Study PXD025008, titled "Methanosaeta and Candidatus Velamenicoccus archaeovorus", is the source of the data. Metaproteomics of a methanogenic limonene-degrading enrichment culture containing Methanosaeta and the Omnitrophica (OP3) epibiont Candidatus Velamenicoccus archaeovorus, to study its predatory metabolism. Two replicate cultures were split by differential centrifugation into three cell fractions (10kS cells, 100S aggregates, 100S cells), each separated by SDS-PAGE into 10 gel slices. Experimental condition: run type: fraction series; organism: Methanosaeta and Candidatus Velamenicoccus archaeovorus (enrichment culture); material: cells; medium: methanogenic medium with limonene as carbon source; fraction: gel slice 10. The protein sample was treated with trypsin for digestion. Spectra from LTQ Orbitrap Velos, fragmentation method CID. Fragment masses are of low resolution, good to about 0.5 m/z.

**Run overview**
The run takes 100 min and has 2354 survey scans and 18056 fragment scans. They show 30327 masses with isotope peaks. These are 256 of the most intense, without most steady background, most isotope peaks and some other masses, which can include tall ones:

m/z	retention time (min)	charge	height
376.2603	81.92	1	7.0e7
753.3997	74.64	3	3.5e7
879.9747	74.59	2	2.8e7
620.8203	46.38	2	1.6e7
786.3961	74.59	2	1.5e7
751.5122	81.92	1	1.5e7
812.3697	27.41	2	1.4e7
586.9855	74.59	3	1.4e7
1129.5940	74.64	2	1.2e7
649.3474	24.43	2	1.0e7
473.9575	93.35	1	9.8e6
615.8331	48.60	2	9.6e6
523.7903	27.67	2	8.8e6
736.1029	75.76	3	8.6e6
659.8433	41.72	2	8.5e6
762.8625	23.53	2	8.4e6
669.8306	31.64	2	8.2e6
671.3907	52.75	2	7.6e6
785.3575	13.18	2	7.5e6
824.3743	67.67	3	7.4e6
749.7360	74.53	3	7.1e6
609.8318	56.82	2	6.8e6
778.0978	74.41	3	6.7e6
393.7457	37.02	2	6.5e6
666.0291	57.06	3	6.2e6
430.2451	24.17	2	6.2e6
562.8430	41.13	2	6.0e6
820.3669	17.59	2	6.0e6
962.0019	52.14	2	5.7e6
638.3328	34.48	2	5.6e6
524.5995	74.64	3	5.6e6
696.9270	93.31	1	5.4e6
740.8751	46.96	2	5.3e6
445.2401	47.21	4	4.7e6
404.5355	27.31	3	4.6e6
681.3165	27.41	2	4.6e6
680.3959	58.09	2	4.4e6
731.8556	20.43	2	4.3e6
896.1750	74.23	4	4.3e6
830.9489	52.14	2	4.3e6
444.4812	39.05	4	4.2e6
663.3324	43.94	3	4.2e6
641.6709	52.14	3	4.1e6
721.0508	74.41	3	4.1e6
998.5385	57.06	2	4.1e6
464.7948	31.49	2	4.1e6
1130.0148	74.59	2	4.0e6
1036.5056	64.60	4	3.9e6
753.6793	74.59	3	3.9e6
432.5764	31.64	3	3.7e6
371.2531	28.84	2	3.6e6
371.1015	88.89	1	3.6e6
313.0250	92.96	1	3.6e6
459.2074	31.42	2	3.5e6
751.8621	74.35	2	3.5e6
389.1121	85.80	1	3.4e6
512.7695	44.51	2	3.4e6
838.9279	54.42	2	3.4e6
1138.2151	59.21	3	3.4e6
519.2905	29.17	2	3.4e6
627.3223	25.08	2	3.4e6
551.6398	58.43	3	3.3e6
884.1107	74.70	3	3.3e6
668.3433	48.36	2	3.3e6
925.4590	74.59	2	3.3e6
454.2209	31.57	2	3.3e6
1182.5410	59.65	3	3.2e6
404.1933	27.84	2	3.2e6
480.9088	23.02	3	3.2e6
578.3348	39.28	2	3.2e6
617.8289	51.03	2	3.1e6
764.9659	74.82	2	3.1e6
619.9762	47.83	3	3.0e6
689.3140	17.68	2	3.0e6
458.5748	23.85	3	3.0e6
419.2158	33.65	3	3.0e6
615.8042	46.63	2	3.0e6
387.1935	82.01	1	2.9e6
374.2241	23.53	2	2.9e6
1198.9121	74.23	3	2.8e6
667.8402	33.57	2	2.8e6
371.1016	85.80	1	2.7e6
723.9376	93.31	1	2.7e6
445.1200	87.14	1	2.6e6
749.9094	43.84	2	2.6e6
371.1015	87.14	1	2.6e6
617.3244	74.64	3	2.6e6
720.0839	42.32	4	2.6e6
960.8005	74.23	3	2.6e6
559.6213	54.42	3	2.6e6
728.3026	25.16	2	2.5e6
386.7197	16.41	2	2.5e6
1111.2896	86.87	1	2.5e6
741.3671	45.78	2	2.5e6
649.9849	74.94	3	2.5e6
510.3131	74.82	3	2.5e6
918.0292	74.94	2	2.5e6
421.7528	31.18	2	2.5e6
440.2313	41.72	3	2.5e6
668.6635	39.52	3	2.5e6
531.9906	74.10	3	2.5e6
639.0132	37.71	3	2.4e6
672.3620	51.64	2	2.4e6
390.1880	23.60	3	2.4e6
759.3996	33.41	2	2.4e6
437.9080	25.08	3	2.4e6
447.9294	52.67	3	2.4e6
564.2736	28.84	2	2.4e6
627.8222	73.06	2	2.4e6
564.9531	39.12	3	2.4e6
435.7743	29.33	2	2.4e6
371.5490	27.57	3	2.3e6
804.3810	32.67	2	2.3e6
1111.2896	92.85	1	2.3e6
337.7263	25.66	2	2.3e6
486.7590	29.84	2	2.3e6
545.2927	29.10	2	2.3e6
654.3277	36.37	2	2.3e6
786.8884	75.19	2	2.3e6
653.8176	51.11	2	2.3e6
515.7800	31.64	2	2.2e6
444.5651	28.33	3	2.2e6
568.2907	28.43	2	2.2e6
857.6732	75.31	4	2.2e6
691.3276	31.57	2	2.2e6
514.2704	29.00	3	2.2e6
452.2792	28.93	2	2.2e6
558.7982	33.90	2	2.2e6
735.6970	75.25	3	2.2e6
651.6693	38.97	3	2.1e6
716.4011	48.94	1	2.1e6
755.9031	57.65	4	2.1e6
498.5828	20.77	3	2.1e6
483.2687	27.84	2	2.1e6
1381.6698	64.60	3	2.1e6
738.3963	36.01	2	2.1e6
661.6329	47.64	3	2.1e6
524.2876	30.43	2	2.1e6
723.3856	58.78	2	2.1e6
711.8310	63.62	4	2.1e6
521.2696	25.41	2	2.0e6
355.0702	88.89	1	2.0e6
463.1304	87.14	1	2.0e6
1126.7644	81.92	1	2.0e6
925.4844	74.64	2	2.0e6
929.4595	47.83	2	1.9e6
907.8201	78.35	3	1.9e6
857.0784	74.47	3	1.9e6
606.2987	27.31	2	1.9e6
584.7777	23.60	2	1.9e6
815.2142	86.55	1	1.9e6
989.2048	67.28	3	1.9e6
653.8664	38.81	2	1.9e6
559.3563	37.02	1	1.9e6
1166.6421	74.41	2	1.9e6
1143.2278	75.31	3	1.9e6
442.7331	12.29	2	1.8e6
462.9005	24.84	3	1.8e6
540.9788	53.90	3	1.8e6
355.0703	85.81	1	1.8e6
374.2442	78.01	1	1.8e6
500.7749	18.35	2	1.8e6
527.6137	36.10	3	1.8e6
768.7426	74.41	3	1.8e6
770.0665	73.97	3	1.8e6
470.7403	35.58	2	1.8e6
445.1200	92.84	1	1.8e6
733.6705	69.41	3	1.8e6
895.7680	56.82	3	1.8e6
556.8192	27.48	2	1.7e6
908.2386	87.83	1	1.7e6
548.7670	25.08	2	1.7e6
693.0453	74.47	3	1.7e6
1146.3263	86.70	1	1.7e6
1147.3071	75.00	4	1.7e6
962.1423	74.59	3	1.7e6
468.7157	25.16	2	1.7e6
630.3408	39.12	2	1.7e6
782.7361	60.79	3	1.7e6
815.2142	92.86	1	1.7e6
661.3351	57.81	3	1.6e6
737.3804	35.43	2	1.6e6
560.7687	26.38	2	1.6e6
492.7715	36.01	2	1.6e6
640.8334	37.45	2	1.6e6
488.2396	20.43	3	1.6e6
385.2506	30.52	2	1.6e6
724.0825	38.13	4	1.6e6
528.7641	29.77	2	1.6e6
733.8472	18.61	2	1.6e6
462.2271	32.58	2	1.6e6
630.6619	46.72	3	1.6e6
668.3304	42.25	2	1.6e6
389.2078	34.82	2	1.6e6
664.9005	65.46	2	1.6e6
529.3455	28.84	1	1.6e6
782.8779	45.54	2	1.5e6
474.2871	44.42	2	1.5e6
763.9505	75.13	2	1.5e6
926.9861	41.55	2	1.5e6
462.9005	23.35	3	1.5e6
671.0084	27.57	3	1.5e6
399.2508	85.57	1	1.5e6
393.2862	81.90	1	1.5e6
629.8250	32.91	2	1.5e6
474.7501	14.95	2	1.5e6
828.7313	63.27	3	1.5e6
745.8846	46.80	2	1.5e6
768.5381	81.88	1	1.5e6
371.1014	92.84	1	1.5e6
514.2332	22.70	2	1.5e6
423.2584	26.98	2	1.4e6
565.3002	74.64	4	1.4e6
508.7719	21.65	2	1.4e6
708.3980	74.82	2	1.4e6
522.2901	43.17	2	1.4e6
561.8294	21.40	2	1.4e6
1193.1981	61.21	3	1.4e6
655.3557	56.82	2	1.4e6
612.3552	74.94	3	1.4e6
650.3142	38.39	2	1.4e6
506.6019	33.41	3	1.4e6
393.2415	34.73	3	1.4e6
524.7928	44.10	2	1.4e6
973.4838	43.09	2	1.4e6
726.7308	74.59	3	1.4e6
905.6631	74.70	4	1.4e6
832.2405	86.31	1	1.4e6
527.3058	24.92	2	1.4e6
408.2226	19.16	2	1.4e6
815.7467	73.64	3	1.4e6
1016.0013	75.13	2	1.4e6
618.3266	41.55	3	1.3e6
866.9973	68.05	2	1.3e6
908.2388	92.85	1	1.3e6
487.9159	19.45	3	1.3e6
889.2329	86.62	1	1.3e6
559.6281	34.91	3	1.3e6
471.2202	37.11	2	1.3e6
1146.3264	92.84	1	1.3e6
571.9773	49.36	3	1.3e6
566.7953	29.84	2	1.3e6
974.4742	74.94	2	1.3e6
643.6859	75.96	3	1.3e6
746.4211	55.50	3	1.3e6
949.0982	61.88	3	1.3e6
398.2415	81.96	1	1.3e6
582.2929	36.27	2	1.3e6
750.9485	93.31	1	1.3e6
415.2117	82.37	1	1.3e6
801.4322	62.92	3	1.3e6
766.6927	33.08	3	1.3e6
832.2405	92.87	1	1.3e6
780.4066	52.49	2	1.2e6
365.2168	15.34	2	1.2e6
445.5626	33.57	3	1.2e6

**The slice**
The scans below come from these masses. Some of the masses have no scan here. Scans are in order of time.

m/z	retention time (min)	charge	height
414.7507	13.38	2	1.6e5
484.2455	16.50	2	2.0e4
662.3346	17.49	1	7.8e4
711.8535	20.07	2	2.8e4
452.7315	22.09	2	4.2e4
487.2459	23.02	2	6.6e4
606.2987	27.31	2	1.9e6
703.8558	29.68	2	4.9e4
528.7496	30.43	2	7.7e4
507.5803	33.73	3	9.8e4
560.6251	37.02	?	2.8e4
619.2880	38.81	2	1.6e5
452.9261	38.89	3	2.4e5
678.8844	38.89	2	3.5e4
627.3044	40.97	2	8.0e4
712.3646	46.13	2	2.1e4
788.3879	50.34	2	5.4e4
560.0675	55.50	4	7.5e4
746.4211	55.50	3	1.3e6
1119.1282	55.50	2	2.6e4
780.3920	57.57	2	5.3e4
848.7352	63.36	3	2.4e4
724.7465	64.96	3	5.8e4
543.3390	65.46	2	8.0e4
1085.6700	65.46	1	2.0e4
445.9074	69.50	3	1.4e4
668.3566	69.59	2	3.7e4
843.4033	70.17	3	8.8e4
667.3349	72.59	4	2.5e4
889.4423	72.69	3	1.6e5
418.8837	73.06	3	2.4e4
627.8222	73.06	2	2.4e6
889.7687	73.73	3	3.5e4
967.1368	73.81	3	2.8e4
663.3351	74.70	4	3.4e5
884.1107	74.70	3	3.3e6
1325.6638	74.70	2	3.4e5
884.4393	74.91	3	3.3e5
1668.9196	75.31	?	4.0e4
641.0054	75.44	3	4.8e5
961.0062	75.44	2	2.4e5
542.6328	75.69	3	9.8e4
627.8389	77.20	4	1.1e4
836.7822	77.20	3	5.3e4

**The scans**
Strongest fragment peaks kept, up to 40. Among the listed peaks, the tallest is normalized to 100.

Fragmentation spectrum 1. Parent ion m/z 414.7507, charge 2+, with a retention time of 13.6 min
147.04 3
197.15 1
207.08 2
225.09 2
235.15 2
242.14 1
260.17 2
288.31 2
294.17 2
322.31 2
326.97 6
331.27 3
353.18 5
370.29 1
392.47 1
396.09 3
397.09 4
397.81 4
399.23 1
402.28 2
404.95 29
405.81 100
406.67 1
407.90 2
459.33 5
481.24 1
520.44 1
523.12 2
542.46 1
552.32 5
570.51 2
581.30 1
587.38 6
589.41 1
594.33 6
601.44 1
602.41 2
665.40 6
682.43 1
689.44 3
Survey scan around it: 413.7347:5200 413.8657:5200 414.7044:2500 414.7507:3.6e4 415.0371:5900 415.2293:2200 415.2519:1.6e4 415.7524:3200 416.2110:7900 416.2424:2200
Peptide matches: {"QIQQALK": "very high, 98%"}
Fragment assignments:
147.04: y1
294.17: y5^2
331.27: y3
353.18: b3-NH3
405.81: p-H2O^2
459.33: y4
552.32: b5-NH3
587.38: y5
665.40: b6-NH3

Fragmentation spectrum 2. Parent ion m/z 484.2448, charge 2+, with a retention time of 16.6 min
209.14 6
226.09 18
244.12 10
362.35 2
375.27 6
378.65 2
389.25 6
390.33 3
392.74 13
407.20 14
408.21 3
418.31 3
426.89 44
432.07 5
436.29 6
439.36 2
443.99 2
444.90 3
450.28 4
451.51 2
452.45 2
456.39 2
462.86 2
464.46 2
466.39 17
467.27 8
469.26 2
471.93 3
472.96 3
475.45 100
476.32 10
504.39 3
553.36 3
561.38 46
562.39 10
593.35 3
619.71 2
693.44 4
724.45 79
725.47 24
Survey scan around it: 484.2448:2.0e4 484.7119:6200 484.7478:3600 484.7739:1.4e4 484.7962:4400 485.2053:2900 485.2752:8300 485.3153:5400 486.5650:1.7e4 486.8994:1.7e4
Peptide matches: {"DKYGELSR": "very high, 98%"}
Fragment assignments:
226.09: b2-H2O
244.12: b2
375.27: y3
389.25: b3-H2O
407.20: b3
408.21: b3 M+1
426.89: y7^2
436.29: a4
475.45: p-H2O^2
504.39: y4
561.38: y5
562.39: y5 M+1
593.35: b5
724.45: y6
725.47: y6 M+1

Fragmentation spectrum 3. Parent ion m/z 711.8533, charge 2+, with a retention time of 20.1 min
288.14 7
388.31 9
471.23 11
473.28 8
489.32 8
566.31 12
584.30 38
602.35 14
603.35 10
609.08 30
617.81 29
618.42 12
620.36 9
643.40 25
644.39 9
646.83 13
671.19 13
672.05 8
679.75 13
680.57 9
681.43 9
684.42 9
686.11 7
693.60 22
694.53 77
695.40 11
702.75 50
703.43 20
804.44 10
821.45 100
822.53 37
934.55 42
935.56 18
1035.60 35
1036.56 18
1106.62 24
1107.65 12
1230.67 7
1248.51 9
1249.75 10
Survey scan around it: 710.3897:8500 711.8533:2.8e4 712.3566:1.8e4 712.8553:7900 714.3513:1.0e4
Peptide matches: {"TSQATINSM(+15.99)NAIR": "very high, 99%"}
Fragment assignments:
288.14: y2
388.31: b4
471.23: b5-H2O
473.28: y4
489.32: b5
584.30: b6-H2O
602.35: b6 or y5-H2O
617.81: y11^2
620.36: y5
702.75: p-H2O^2
804.44: y7-NH3
821.45: y7
822.53: y7 M+1
934.55: y8
935.56: y8 M+1
1035.60: y9
1036.56: y9 M+1
1106.62: y10
1107.65: y10 M+1
1230.67: b12-H2O
1248.51: b12

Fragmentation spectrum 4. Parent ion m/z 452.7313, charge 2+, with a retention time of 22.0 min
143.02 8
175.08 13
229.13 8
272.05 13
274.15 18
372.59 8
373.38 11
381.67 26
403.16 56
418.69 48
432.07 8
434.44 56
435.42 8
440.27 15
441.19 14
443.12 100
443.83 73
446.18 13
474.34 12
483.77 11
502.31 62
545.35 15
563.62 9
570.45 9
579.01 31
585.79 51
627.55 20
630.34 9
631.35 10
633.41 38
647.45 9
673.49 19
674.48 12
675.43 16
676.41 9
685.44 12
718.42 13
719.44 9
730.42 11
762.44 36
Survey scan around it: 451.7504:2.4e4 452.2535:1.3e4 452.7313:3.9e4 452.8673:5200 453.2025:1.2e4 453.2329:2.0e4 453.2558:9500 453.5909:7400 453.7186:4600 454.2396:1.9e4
Peptide matches: {"AAEMVEVR": "very high, 99%"}
Fragment assignments:
143.02: b2
175.08: y1
272.05: b3
274.15: y2
372.59: y6-H2O^2
381.67: y6^2
403.16: y3 or b4
443.83: p-H2O^2
502.31: y4
631.35: b6
633.41: y5
730.42: b7
762.44: y6

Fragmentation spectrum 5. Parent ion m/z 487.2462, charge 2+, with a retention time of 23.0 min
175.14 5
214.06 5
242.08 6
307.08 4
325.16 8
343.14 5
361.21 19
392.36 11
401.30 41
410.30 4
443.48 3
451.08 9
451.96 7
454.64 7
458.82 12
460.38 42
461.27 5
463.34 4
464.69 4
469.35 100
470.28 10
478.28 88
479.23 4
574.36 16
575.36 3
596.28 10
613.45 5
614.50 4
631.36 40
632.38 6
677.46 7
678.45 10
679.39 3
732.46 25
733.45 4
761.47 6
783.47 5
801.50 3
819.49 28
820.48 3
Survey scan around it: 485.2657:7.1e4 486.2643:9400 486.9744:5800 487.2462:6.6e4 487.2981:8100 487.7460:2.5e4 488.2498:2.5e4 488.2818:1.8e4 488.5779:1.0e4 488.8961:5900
Peptide matches: {"GPSTGNVWR": "very high, 99%"}
Fragment assignments:
175.14: y1
214.06: a3
242.08: b3
325.16: b4-H2O
361.21: y2
401.30: y7-H2O^2
410.30: y7^2
458.82: y8^2
460.38: y3
461.27: y3 M+1
478.28: p-H2O^2
574.36: y4
575.36: y4 M+1
596.28: b7-NH3
631.36: y5
632.38: y5 M+1
732.46: y6
733.45: y6 M+1
801.50: y7-H2O
819.49: y7
820.48: y7 M+1

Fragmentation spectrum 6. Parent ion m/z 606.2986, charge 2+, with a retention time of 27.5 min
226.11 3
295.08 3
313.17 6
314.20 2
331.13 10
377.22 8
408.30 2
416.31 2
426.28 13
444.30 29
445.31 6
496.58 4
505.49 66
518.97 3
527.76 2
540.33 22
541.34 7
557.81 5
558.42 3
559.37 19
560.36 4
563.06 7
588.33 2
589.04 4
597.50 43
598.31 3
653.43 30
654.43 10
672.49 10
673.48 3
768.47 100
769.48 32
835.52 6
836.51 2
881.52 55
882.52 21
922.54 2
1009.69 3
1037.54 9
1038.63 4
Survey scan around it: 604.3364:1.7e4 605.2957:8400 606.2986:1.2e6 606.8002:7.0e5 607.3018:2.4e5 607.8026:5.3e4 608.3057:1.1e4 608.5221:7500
Peptide matches: {"SDKIDLYSDR": "moderate, 65%", "SDKIDIYSDR": "very low, 35%"}
Fragment assignments (top candidate):
313.17: b3-H2O
314.20: b3-NH3
331.13: b3
377.22: y3
416.31: a4
426.28: b4-H2O
444.30: b4
445.31: b4 M+1
505.49: y8^2
540.33: y4
559.37: b5
560.36: b5 M+1
563.06: y9^2
597.50: p-H2O^2
653.43: y5
672.49: b6
673.48: b6 M+1
768.47: y6
769.48: y6 M+1
835.52: b7
836.51: b7 M+1
881.52: y7
882.52: y7 M+1
922.54: b8
1009.69: y8
1037.54: b9
1038.63: b9 M+1

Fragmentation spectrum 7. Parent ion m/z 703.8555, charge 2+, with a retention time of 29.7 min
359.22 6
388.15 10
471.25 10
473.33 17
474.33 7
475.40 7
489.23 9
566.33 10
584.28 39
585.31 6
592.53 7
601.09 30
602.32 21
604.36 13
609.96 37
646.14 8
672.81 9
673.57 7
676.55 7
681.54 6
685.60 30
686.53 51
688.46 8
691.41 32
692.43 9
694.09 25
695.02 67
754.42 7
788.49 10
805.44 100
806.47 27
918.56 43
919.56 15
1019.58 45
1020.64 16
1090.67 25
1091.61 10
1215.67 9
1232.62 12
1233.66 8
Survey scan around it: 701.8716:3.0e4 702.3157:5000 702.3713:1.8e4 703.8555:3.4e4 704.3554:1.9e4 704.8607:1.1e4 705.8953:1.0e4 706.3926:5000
Relative to scan 3, this peptide measures about 16.00 Da lighter. The peaks in common include that scan's b4, b5 and y4. Moved by the same mass: scan 3's b12 to 1232.62, y5 to 604.36, y7 to 805.44, y8 to 918.56, y9 to 1019.58.
Peptide matches: {"TSQATINSMNAIR": "very high, 99%"}
Fragment assignments:
359.22: y3
388.15: b4
471.25: b5-H2O
473.33: y4
474.33: y4 M+1
489.23: b5
584.28: b6-H2O
604.36: y5
609.96: y11^2
688.46: a7
691.41: y6
692.43: y6 M+1
695.02: p-H2O^2
788.49: y7-NH3
805.44: y7
806.47: y7 M+1
918.56: y8
919.56: y8 M+1
1019.58: y9
1020.64: y9 M+1
1090.67: y10
1091.61: y10 M+1
1215.67: b12-NH3
1232.62: b12
1233.66: b12 M+1

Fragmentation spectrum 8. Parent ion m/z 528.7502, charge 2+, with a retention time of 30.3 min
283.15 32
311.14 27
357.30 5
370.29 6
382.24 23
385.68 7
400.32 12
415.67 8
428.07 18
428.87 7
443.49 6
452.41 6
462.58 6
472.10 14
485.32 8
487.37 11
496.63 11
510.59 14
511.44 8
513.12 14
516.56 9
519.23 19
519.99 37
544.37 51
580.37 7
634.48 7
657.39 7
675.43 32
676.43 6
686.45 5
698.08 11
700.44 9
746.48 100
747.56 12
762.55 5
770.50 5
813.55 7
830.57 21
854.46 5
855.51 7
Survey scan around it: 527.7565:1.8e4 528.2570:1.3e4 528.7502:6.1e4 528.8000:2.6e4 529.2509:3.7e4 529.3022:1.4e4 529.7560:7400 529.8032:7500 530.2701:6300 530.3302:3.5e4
Peptide matches: {"YFAMGSGPAR": "very high, 99%"}
Fragment assignments:
283.15: a2
311.14: b2
382.24: b3
400.32: y4
485.32: a4
487.37: y5
519.99: p-H2O^2
544.37: y6
675.43: y7
676.43: y7 M+1
686.45: a7
746.48: y8
747.56: y8 M+1
854.46: a9

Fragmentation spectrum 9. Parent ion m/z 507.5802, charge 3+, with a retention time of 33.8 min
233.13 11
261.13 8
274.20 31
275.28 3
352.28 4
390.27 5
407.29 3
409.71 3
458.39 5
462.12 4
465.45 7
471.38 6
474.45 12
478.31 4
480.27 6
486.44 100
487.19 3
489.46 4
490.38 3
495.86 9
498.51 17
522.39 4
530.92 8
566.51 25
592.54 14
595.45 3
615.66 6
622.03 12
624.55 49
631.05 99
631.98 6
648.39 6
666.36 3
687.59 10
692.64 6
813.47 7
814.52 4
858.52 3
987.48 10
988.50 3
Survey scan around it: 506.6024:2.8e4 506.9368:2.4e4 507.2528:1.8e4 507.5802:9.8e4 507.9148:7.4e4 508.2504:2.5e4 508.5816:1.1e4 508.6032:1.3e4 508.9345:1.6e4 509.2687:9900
Peptide matches: {"M(+15.99)IEALEDADKDVR": "very high, 99%"}
Fragment assignments:
233.13: a2
261.13: b2
274.20: y2
390.27: b3
474.45: y8^2
530.92: y9^2
566.51: y10^2
622.03: y11-H2O^2
624.55: b11^2
631.05: y11^2
687.59: y12^2

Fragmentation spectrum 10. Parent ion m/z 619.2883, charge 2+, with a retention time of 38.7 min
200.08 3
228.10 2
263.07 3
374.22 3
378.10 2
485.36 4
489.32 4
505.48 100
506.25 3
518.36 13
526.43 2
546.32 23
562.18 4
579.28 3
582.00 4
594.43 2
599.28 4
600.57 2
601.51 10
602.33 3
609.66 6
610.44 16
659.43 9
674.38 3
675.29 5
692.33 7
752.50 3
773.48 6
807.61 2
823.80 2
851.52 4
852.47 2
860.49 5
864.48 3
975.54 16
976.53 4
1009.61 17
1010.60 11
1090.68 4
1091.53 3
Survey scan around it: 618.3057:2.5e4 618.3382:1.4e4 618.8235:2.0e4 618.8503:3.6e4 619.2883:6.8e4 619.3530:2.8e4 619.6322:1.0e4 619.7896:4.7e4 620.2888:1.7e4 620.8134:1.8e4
Peptide matches: {"FDDSNLGDLNK": "very high, 99%"}
Fragment assignments:
263.07: b2
374.22: y3
378.10: b3
489.32: y4
546.32: y5
562.18: b5-NH3
579.28: b5
610.44: p-H2O^2
659.43: y6
674.38: b6-H2O
675.29: b6-NH3
692.33: b6
773.48: y7
860.49: y8
864.48: b8
975.54: y9
976.53: y9 M+1
1090.68: y10
1091.53: b10

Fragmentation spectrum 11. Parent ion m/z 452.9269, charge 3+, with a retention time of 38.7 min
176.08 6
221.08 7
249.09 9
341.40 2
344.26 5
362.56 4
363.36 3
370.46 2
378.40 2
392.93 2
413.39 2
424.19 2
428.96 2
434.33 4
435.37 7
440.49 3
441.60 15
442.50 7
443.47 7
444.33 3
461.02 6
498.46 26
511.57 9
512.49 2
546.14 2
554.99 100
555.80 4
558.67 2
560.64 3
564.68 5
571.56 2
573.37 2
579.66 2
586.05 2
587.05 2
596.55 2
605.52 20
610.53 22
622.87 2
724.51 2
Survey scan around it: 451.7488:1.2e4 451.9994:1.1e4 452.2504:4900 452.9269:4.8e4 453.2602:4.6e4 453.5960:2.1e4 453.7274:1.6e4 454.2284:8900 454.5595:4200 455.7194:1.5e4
Peptide matches: {"FTIIGHQVNSIK": "very high, 99%"}
Fragment assignments:
249.09: b2
344.26: b3-H2O
441.60: y8^2
443.47: y4-H2O
498.46: y9^2
554.99: y10^2
560.64: y5
605.52: y11^2

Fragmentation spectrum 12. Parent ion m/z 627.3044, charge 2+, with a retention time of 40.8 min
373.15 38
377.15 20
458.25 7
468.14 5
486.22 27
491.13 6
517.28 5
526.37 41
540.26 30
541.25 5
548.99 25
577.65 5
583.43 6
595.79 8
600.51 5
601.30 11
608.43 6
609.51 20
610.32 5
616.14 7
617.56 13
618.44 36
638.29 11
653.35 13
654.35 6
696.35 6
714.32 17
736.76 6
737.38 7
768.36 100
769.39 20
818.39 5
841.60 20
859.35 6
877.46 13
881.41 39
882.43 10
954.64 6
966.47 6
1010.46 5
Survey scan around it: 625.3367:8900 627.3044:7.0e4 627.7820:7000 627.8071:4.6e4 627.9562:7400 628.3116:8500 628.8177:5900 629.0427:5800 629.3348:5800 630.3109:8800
Peptide matches: {"SDK(+42.01)IDLYSDR": "high, 85%", "(+42.01)-SDKIDLYSDR": "very low, 5%"}
Fragment assignments (top candidate):
373.15: b3
377.15: y3
458.25: a4
468.14: b4-H2O
486.22: b4
517.28: y8-H2O^2
526.37: y8^2
540.26: y4
541.25: y4 M+1
601.30: b5
618.44: p-H2O^2
653.35: y5
654.35: y5 M+1
696.35: b6-H2O
714.32: b6
768.36: y6
769.39: y6 M+1
859.35: b7-H2O
877.46: b7
881.41: y7
882.43: y7 M+1

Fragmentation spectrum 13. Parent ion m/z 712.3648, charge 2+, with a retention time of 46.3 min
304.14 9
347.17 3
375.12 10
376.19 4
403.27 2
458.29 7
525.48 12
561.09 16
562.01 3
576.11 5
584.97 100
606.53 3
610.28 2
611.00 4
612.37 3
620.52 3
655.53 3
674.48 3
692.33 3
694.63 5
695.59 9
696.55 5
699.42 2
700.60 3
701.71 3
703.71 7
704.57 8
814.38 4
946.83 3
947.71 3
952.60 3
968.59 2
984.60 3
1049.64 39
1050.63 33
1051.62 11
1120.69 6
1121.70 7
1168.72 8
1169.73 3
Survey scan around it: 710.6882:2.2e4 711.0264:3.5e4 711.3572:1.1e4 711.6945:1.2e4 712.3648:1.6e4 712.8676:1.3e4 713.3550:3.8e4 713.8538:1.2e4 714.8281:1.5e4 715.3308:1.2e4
Peptide matches: {"GFVAPYDATVVER": "very high, 99%"}
Fragment assignments:
304.14: y2 or b3
347.17: a4
375.12: b4
403.27: y3
525.48: y9^2
561.09: y10^2
674.48: y6
952.60: y8
1049.64: y9
1050.63: y9 M+1

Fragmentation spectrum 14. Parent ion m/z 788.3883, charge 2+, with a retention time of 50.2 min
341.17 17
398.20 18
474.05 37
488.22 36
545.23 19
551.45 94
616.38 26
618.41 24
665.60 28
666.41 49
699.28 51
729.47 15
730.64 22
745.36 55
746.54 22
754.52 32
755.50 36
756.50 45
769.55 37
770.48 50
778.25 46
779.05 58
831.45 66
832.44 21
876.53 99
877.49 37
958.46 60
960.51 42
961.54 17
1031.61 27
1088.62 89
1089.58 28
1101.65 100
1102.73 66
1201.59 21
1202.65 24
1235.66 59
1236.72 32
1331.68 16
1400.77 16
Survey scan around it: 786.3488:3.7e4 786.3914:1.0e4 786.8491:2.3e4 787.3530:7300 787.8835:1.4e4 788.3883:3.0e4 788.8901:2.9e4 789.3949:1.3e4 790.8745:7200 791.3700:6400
Peptide matches: {"DPGAFGAEPM(+15.99)IVEVK": "very high, 99%"}
Fragment assignments:
341.17: b4
488.22: b5
545.23: b6
616.38: b7
618.41: y11^2
745.36: b8
746.54: b8 M+1
831.45: y7
832.44: y7 M+1
960.51: y8
961.54: y8 M+1
1031.61: y9
1088.62: y10
1089.58: y10 M+1
1201.59: b12
1235.66: y11
1236.72: y11 M+1

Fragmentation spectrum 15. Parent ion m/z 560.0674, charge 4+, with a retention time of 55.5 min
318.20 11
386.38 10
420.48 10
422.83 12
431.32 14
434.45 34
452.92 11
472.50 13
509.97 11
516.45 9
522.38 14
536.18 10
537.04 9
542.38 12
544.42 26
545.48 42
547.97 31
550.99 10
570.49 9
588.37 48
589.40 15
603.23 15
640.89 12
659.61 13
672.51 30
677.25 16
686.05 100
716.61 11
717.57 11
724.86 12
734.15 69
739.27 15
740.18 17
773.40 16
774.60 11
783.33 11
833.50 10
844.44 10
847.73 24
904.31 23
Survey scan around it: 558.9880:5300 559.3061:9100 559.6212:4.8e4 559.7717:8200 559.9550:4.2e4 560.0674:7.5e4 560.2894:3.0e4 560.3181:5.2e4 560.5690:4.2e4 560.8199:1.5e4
Peptide matches: {"IKTLLQVAPGDDTNVQILGGGK": "high, 90%"}
Fragment assignments:
318.20: y4
386.38: y8^2
431.32: y5
434.45: b8^2
544.42: y6
672.51: y7
686.05: y14^2
734.15: b14^2
847.73: b16^2
904.31: b17^2

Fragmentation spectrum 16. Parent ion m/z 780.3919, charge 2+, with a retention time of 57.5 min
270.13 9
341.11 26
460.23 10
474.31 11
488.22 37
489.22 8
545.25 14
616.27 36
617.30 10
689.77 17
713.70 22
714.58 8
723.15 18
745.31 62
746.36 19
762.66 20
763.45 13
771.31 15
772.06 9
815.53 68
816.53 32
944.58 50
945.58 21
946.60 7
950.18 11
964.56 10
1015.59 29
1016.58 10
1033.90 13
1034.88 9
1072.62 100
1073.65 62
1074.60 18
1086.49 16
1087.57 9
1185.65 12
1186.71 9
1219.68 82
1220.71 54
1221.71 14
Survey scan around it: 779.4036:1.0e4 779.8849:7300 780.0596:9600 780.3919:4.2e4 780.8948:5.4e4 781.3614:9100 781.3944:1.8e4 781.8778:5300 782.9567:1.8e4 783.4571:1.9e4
Relative to scan 14, the neutral mass is about 15.99 Da lighter. The peaks in common include that scan's b4, b5, b6, b7 and b8. Shifted by that mass: scan 14's b12 to 1185.65, y7 to 815.53, y8 to 944.58, y9 to 1015.59, y10 to 1072.62.
Peptide matches: {"DPGAFGAEPMIVEVK": "very high, 99%"}
Fragment assignments:
270.13: b3
341.11: b4
460.23: a5
474.31: y4
488.22: b5
489.22: b5 M+1
545.25: b6
616.27: b7
617.30: b7 M+1
723.15: y14^2
745.31: b8
746.36: b8 M+1
771.31: p-H2O^2
815.53: y7
816.53: y7 M+1
944.58: y8
945.58: y8 M+1
1015.59: y9
1016.58: y9 M+1
1072.62: y10
1073.65: y10 M+1
1086.49: b11
1087.57: b11 M+1
1185.65: b12
1186.71: b12 M+1
1219.68: y11
1220.71: y11 M+1

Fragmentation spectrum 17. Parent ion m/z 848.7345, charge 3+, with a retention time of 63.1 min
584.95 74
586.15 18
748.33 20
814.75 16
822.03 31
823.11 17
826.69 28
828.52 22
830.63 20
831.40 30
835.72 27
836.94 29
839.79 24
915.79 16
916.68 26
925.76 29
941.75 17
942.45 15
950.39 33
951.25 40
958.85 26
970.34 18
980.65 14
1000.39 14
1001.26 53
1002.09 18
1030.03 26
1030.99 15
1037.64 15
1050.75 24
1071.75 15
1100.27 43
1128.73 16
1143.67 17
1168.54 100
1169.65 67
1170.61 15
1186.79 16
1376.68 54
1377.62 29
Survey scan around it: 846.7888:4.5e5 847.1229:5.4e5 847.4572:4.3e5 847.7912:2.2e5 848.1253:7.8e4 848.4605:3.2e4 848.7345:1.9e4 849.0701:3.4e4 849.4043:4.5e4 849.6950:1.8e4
Peptide matches: {"STQDNVSLEM(+15.99)VGVPENEIFTYR": "high, 90%"}
Fragment assignments:
584.95: y9^2
828.52: y6
942.45: y7
950.39: y16^2
1000.39: y17^2
1071.75: y8
1168.54: y9
1169.65: y9 M+1
1376.68: b13
1377.62: b13 M+1

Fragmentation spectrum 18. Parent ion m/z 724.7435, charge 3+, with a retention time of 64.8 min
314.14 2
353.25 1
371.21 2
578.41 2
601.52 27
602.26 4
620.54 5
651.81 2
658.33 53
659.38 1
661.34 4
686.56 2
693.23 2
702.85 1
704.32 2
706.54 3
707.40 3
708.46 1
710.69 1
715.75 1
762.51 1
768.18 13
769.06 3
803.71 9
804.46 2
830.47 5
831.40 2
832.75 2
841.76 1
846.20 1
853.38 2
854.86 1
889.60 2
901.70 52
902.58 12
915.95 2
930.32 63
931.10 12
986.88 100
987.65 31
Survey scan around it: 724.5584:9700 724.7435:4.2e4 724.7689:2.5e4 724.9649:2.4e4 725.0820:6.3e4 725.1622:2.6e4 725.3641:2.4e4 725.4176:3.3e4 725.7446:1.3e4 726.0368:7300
Peptide matches: {"TVLGPVAYPETVLFVKDVPK": "high, 90%"}
Fragment assignments:
371.21: b4
601.52: y16^3
658.33: y18^3
686.56: y12^2
768.18: y13^2
803.71: y14^2
853.38: y15^2
901.70: y16^2
930.32: y17^2
986.88: y18^2

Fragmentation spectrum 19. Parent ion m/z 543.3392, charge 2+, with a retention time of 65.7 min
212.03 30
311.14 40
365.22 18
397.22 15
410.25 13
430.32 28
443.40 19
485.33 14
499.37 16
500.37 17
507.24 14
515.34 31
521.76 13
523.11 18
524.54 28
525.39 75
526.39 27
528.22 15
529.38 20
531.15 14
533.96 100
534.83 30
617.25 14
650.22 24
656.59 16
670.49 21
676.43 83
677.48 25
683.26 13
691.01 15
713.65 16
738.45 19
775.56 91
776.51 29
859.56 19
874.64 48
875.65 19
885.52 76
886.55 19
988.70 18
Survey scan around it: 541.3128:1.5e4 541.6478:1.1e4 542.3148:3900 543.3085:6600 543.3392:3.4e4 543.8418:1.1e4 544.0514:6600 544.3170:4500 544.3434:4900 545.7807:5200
Peptide matches: {"PNVVFVGLLK": "very high, 99%"}
Fragment assignments:
212.03: b2
311.14: b3
410.25: b4
430.32: y4
529.38: y5
533.96: p-H2O^2
676.43: y6
677.48: y6 M+1
775.56: y7
776.51: y7 M+1
874.64: y8
875.65: y8 M+1
988.70: y9

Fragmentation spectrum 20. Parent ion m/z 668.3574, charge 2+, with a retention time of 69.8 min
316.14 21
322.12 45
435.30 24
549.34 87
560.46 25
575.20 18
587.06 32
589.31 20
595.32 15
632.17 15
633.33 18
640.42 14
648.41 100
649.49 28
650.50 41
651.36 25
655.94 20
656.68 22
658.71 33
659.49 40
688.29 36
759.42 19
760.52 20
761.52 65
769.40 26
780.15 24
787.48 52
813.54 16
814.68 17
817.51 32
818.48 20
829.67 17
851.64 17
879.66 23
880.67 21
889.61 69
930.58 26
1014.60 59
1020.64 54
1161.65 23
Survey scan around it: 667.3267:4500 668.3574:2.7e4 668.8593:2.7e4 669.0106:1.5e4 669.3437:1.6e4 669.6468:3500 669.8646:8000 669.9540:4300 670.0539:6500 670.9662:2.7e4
Peptide matches: {"SEVMQIVNIFR": "very high, 99%"}
Fragment assignments:
316.14: b3
322.12: y2
435.30: y3
549.34: y4
560.46: y9^2
575.20: b5
648.41: y5
649.49: y5 M+1
659.49: p-H2O^2
688.29: b6
759.42: a7
761.52: y6
769.40: b7-H2O
787.48: b7
889.61: y7
1014.60: b9
1020.64: y8
1161.65: b10

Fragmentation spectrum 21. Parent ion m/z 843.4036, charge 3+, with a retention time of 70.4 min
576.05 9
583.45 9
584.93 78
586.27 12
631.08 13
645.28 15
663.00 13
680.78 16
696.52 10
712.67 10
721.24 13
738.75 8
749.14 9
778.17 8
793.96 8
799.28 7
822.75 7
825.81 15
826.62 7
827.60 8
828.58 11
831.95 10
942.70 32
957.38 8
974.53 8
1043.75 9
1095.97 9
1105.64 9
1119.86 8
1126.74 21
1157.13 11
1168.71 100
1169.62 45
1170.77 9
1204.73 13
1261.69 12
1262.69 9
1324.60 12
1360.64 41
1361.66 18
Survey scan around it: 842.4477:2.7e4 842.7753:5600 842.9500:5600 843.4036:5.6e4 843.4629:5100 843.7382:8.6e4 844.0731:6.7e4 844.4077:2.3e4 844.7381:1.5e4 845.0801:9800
Against scan 17, the neutral mass is about 15.99 Da lighter. The peaks in common include scan 17's y6, y9 and y9^2. Moved by the same mass: that scan's b13 to 1360.64.
Peptide matches: {"STQDNVSLEMVGVPENEIFTYR": "high, 90%"}
Fragment assignments:
584.93: y9^2
586.27: y4
645.28: b6
663.00: y11^2
712.67: y12^2
778.17: y13^2
793.96: b15^2
827.60: b8-H2O
828.58: y6
942.70: y7 or y16^2
957.38: b9-NH3
974.53: b9
1105.64: b10
1168.71: y9
1169.62: y9 M+1
1204.73: b11
1261.69: b12
1262.69: b12 M+1
1324.60: y11
1360.64: b13
1361.66: b13 M+1

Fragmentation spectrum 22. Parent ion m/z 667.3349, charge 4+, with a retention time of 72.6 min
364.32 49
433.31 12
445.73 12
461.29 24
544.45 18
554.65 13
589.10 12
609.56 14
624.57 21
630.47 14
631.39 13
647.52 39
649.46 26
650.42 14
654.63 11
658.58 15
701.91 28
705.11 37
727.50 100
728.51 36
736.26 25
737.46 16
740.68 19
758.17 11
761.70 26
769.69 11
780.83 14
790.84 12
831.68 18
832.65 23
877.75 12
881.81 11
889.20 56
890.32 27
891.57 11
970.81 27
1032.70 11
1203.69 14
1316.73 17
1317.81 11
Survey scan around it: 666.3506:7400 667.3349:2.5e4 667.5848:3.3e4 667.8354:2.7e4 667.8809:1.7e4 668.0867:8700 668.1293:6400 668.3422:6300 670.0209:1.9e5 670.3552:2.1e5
Peptide matches: {"LSFIPSDSGQLIM(+15.99)EELYPNNQVR": "high, 90%"}
Fragment assignments:
364.32: y6^2
433.31: a4
445.73: y7^2
461.29: b4
630.47: y5
705.11: y11^2
727.50: y6
728.51: y6 M+1
761.70: y12^2
832.65: b15^2
881.81: y14^2
889.20: b16^2
970.81: b17^2
1032.70: b10

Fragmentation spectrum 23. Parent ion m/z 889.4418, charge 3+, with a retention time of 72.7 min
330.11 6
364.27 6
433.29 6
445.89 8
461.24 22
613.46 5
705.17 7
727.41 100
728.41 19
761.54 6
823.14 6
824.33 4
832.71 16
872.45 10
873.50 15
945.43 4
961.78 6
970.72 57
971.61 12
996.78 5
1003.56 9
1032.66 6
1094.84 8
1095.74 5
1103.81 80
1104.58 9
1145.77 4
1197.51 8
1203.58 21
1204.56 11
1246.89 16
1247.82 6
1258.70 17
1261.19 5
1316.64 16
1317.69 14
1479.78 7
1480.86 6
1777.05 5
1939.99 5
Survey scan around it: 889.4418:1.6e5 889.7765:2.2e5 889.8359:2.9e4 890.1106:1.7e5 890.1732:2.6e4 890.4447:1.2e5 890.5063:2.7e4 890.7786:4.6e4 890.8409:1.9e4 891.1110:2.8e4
The same neutral mass as scan 22, in a different charge state and at about the same time. Recurring here: scan 22's b10, b15^2, b17^2, y6, y6^2, y7^2, y11^2 and y12^2.
Peptide matches: {"LSFIPSDSGQLIM(+15.99)EELYPNNQVR": "high, 90%"}
Fragment assignments:
330.11: b3-H2O
364.27: y6^2
433.29: a4
445.89: y7^2
461.24: b4
613.46: y5-NH3
705.17: y11^2
727.41: y6
728.41: y6 M+1
761.54: y12^2
832.71: b15^2
872.45: y7-H2O
961.78: b17-H2O^2
970.72: b17^2
1003.56: y8
1032.66: b10
1094.84: y19-H2O^2
1103.81: y19^2
1145.77: b11
1197.51: b21^2
1246.89: b22^2
1258.70: b12
1777.05: b16
1939.99: b17

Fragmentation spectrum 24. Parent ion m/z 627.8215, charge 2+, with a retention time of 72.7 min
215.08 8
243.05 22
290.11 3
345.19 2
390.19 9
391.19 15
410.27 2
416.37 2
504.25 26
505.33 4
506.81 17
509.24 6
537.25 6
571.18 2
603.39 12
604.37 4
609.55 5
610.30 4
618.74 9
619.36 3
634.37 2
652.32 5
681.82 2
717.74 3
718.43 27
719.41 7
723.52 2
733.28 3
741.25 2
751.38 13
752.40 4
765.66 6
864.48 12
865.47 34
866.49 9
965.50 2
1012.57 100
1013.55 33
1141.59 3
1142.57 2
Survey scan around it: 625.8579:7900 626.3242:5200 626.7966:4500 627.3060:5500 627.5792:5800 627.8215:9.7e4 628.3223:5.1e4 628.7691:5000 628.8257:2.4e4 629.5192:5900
Peptide matches: {"IEFFDVLTDR": "very high, 99%"}
Fragment assignments:
215.08: a2
243.05: b2
290.11: y2
390.19: b3
391.19: y3
504.25: y4
505.33: y4 M+1
506.81: y8^2
509.24: a4
537.25: b4
603.39: y5
604.37: y5 M+1
618.74: p-H2O^2
634.37: b5-H2O
652.32: b5
718.43: y6
719.41: y6 M+1
733.28: b6-H2O
751.38: b6
752.40: b6 M+1
864.48: b7
865.47: y7
866.49: y7 M+1
965.50: b8
1012.57: y8
1013.55: y8 M+1
1141.59: y9
1142.57: y9 M+1

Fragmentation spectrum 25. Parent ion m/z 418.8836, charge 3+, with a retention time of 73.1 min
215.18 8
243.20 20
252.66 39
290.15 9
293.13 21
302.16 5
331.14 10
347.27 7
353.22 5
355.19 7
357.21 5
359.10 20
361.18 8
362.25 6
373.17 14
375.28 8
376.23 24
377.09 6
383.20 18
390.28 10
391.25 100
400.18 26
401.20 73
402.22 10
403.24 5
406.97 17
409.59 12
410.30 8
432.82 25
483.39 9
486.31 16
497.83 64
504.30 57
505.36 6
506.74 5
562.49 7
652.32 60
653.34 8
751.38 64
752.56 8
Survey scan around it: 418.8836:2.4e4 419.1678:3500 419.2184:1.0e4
The same neutral mass as scan 24, at another charge and at about the same time. Shared peaks include scan 24's b2, b3, b5, b6, y2, y3, y4 and y8^2.
Peptide matches: {"IEFFDVLTDR": "very high, 99%"}
Fragment assignments:
215.18: a2
243.20: b2
252.66: y4^2
290.15: y2
302.16: y5^2
373.17: y3-H2O or b3-NH3
376.23: b6^2
390.28: b3
391.25: y3
432.82: b7^2
483.39: b8^2
486.31: y4-H2O
504.30: y4
505.36: y4 M+1
506.74: y8^2
562.49: y9-H2O^2
652.32: b5
653.34: b5 M+1
751.38: b6
752.56: b6 M+1

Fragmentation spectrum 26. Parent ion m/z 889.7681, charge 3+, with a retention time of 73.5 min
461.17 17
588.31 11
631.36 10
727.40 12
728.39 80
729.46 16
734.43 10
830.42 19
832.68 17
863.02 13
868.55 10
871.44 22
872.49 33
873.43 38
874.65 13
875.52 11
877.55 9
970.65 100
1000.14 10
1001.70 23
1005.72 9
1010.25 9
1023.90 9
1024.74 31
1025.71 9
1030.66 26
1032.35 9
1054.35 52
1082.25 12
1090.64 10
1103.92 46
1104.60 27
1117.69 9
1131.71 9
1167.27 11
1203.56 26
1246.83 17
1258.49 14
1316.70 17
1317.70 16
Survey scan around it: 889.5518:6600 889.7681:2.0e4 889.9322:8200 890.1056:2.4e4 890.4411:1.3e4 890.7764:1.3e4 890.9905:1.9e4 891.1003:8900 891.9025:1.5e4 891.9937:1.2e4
Peptide matches: {"LSFIPSDSGQLIM(+15.99)EELYPN(+0.98)NQVR": "very low, 25%", "LSFIPSDSGQLIM(+15.99)EELYPNN(+0.98)QVR": "very low, 25%", "LSFIPSDSGQLIM(+15.99)EELYPNNQ(+0.98)VR": "very low, 5%", "something else": "low, 45%"}
Fragment assignments (top candidate):
461.17: b4
631.36: y5
728.39: y6
729.46: y6 M+1
832.68: b15^2
873.43: y7-H2O or y14-H2O^2
970.65: b17^2
1032.35: b10
1103.92: y19^2
1258.49: b12

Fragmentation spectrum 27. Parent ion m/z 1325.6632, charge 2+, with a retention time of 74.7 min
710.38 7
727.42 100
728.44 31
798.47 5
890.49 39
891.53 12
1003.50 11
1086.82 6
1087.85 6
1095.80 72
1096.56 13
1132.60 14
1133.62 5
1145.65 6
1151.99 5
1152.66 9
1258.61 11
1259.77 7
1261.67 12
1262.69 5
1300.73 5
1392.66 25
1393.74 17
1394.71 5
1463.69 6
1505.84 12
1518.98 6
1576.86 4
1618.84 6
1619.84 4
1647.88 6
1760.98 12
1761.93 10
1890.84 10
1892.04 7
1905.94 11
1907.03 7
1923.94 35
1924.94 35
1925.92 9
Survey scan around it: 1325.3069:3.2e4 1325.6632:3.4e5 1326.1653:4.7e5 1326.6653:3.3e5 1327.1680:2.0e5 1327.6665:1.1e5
Relative to scan 23, this peptide measures about 15.99 Da lighter. The peaks in common include that scan's b11, b12, y6 and y8. Moved by the same mass, divided by the ion's charge: scan 23's b16 to 1760.98, b17 to 1923.94, y19^2 to 1095.80.
Peptide matches: {"LSFIPSDSGQLIMEELYPNNQVR": "very high, 99%"}
Fragment assignments:
710.38: y6-NH3
727.42: y6
728.44: y6 M+1
890.49: y7
891.53: y7 M+1
1003.50: y8
1095.80: y19^2
1132.60: y9
1133.62: y9 M+1
1145.65: b11
1151.99: y20^2
1258.61: b12
1259.77: b12 M+1
1261.67: y10
1262.69: y10 M+1
1392.66: y11
1393.74: y11 M+1
1505.84: y12
1518.98: b14
1618.84: y13
1647.88: b15
1760.98: b16
1761.93: b16 M+1
1890.84: y16
1905.94: b17-H2O
1923.94: b17
1924.94: b17 M+1

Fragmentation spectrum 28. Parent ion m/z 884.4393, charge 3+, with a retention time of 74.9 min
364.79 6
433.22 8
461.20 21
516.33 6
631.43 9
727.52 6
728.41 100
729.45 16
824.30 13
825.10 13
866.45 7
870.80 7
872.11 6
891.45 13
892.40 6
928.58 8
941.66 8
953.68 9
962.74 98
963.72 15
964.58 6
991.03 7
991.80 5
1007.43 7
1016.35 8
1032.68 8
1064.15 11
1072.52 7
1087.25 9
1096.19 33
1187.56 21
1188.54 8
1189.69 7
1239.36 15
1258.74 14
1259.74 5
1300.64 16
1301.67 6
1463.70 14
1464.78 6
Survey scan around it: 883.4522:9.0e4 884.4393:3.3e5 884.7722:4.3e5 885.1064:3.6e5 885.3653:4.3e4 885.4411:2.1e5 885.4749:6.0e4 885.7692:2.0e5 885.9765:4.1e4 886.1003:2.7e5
Against scan 23, the neutral mass is about 15.01 Da lighter. Shared peaks include that scan's b4, b10 and b12. Moved by the same mass, divided by the ion's charge: scan 23's b17^2 to 962.74, b22^2 to 1239.36, y19^2 to 1096.19.
Peptide matches: {"LSFIPSDSGQLIMEELYPN(+0.98)NQVR": "moderate, 70%", "LSFIPSDSGQLIMEELYPNN(+0.98)QVR": "very low, 15%", "LSFIPSDSGQLIMEELYPNNQ(+0.98)VR": "very low, 5%"}
Fragment assignments (top candidate):
364.79: y6^2
461.20: b4
516.33: y4
631.43: y5
728.41: y6
729.45: y6 M+1
824.30: b15^2
872.11: b16-H2O^2
891.45: y7
892.40: y7 M+1
953.68: b17-H2O^2
962.74: b17^2
1032.68: b10
1087.25: y19-H2O^2
1096.19: y19^2
1239.36: b22^2
1258.74: b12
1259.74: b12 M+1

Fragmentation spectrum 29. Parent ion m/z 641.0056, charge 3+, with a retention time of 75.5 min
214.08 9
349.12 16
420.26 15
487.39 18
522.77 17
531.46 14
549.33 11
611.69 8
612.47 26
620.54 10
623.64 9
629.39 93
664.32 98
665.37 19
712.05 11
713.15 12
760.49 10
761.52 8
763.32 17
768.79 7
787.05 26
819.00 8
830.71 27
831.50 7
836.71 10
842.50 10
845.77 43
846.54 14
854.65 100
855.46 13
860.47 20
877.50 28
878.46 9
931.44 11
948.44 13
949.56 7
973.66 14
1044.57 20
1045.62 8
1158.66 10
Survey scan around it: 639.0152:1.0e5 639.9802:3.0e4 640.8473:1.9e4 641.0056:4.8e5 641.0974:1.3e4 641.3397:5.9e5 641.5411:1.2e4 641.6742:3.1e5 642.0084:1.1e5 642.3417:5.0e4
Peptide matches: {"NVATLITFLANVDEASSR": "very high, 99%"}
Fragment assignments:
214.08: b2
349.12: y3
420.26: y4
487.39: b9^2
531.46: y10^2
549.33: y5
612.47: b6
620.54: b12-H2O^2
629.39: b12^2
664.32: y6
665.37: y6 M+1
712.05: y13^2
763.32: y7
768.79: y14^2
787.05: b15^2
819.00: y15^2
830.71: b16^2
842.50: b8-H2O
854.65: y16^2
860.47: b8
877.50: y8
878.46: y8 M+1
931.44: y9-NH3
948.44: y9
949.56: y9 M+1
973.66: b9
1044.57: b10
1045.62: b10 M+1
1158.66: b11

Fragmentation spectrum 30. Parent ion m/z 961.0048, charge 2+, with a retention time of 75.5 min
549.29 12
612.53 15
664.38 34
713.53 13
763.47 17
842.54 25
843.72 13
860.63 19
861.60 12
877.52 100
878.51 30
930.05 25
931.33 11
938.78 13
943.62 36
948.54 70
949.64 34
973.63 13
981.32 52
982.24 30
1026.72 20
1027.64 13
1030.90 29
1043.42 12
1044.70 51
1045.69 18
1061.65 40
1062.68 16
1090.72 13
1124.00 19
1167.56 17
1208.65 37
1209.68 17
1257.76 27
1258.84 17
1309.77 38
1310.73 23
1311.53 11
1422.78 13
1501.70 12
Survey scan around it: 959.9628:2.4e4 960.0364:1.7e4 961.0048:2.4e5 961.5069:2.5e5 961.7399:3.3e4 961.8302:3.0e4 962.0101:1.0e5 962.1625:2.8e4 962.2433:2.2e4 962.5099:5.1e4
The same neutral mass as scan 29, at another charge and at about the same time. Shared peaks include scan 29's b8, b9, b10, y5, y6, y7, y8 and y9.
Peptide matches: {"NVATLITFLANVDEASSR": "very high, 99%"}
Fragment assignments:
549.29: y5
612.53: b6
664.38: y6
713.53: b7
763.47: y7
842.54: b8-H2O
843.72: b8-H2O M+1
860.63: b8
861.60: b8 M+1
877.52: y8
878.51: y8 M+1
948.54: y9
949.64: y9 M+1
973.63: b9
1026.72: b10-H2O
1044.70: b10
1045.69: b10 M+1
1061.65: y10
1062.68: y10 M+1
1208.65: y11
1209.68: y11 M+1
1257.76: b12
1258.84: b12 M+1
1309.77: y12
1310.73: y12 M+1
1422.78: y13

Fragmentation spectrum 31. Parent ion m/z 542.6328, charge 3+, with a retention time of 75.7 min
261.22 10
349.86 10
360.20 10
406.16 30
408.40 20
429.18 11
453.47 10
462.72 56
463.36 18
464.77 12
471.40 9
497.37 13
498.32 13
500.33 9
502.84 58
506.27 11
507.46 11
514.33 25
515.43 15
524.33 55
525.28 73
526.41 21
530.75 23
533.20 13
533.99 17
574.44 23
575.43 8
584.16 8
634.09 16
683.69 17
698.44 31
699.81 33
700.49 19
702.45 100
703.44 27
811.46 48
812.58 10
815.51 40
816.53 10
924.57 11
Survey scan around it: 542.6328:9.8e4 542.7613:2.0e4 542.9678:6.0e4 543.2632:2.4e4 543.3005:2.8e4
Peptide matches: {"NLDLNQLIQDVVGGK": "very high, 99%"}
Fragment assignments:
261.22: y3
360.20: y4
406.16: b7^2
408.40: y8^2
462.72: b8^2
464.77: y9^2
574.44: y6
575.43: y6 M+1
634.09: b11^2
683.69: b12^2
698.44: b6
699.81: y13^2
702.45: y7
703.44: y7 M+1
811.46: b7
812.58: b7 M+1
815.51: y8
816.53: y8 M+1
924.57: b8

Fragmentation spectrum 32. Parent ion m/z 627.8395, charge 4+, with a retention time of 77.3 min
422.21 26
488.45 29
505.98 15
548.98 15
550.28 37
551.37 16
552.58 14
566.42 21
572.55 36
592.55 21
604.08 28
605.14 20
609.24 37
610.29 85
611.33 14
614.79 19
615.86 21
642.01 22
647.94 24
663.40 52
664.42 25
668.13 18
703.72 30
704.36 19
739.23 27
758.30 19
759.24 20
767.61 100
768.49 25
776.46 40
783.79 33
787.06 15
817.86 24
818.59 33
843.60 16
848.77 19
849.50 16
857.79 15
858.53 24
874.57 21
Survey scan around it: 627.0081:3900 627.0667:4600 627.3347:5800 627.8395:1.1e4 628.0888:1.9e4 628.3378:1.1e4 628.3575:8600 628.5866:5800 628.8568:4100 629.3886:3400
Peptide matches: {"AASEFVVGLTGAASATVEALIQQFK": "very high, 99%"}
Fragment assignments:
422.21: y3
550.28: y4
551.37: y4 M+1
663.40: y5
664.42: y5 M+1
668.13: y12^2
703.72: y13^2
704.36: b7
767.61: y15^2
776.46: y6
817.86: y16^2
874.57: y17^2 or b9

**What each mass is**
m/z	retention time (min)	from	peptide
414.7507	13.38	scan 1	QIQQALK
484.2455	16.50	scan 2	DKYGELSR
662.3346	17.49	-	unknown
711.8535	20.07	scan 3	TSQATINSM(+15.99)NAIR
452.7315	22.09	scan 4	AAEMVEVR
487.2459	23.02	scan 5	GPSTGNVWR
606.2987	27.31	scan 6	SDKIDLYSDR (I or L uncertain)
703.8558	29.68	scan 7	TSQATINSMNAIR
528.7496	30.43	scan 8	YFAMGSGPAR
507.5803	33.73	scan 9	M(+15.99)IEALEDADKDVR
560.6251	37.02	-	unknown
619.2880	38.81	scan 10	FDDSNLGDLNK
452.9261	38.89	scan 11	FTIIGHQVNSIK
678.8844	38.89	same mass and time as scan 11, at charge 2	FTIIGHQVNSIK
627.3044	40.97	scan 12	SDK(+42.01)IDLYSDR (site uncertain)
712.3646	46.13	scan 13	GFVAPYDATVVER
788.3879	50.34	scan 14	DPGAFGAEPM(+15.99)IVEVK
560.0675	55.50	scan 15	IKTLLQVAPGDDTNVQILGGGK
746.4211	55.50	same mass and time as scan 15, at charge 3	IKTLLQVAPGDDTNVQILGGGK
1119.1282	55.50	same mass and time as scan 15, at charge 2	IKTLLQVAPGDDTNVQILGGGK
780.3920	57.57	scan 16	DPGAFGAEPMIVEVK
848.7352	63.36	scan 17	STQDNVSLEM(+15.99)VGVPENEIFTYR
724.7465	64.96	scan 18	TVLGPVAYPETVLFVKDVPK
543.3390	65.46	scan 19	PNVVFVGLLK
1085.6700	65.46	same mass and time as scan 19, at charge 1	PNVVFVGLLK
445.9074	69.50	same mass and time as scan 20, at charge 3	SEVMQIVNIFR
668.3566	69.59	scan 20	SEVMQIVNIFR
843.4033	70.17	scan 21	STQDNVSLEMVGVPENEIFTYR
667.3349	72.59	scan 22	LSFIPSDSGQLIM(+15.99)EELYPNNQVR
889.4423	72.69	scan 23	LSFIPSDSGQLIM(+15.99)EELYPNNQVR
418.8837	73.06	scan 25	IEFFDVLTDR
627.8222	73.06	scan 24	IEFFDVLTDR
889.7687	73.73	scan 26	LSFIPSDSGQLIM(+15.99)EELYPN(+0.98)NQVR (only a guess)
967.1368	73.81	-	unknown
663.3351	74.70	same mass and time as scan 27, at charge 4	LSFIPSDSGQLIMEELYPNNQVR
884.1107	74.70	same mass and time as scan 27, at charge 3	LSFIPSDSGQLIMEELYPNNQVR
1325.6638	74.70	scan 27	LSFIPSDSGQLIMEELYPNNQVR
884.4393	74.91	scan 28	LSFIPSDSGQLIMEELYPN(+0.98)NQVR (site uncertain)
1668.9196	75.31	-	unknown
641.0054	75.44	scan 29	NVATLITFLANVDEASSR
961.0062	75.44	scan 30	NVATLITFLANVDEASSR
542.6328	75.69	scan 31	NLDLNQLIQDVVGGK
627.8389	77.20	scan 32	AASEFVVGLTGAASATVEALIQQFK
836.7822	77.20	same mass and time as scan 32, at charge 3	AASEFVVGLTGAASATVEALIQQFK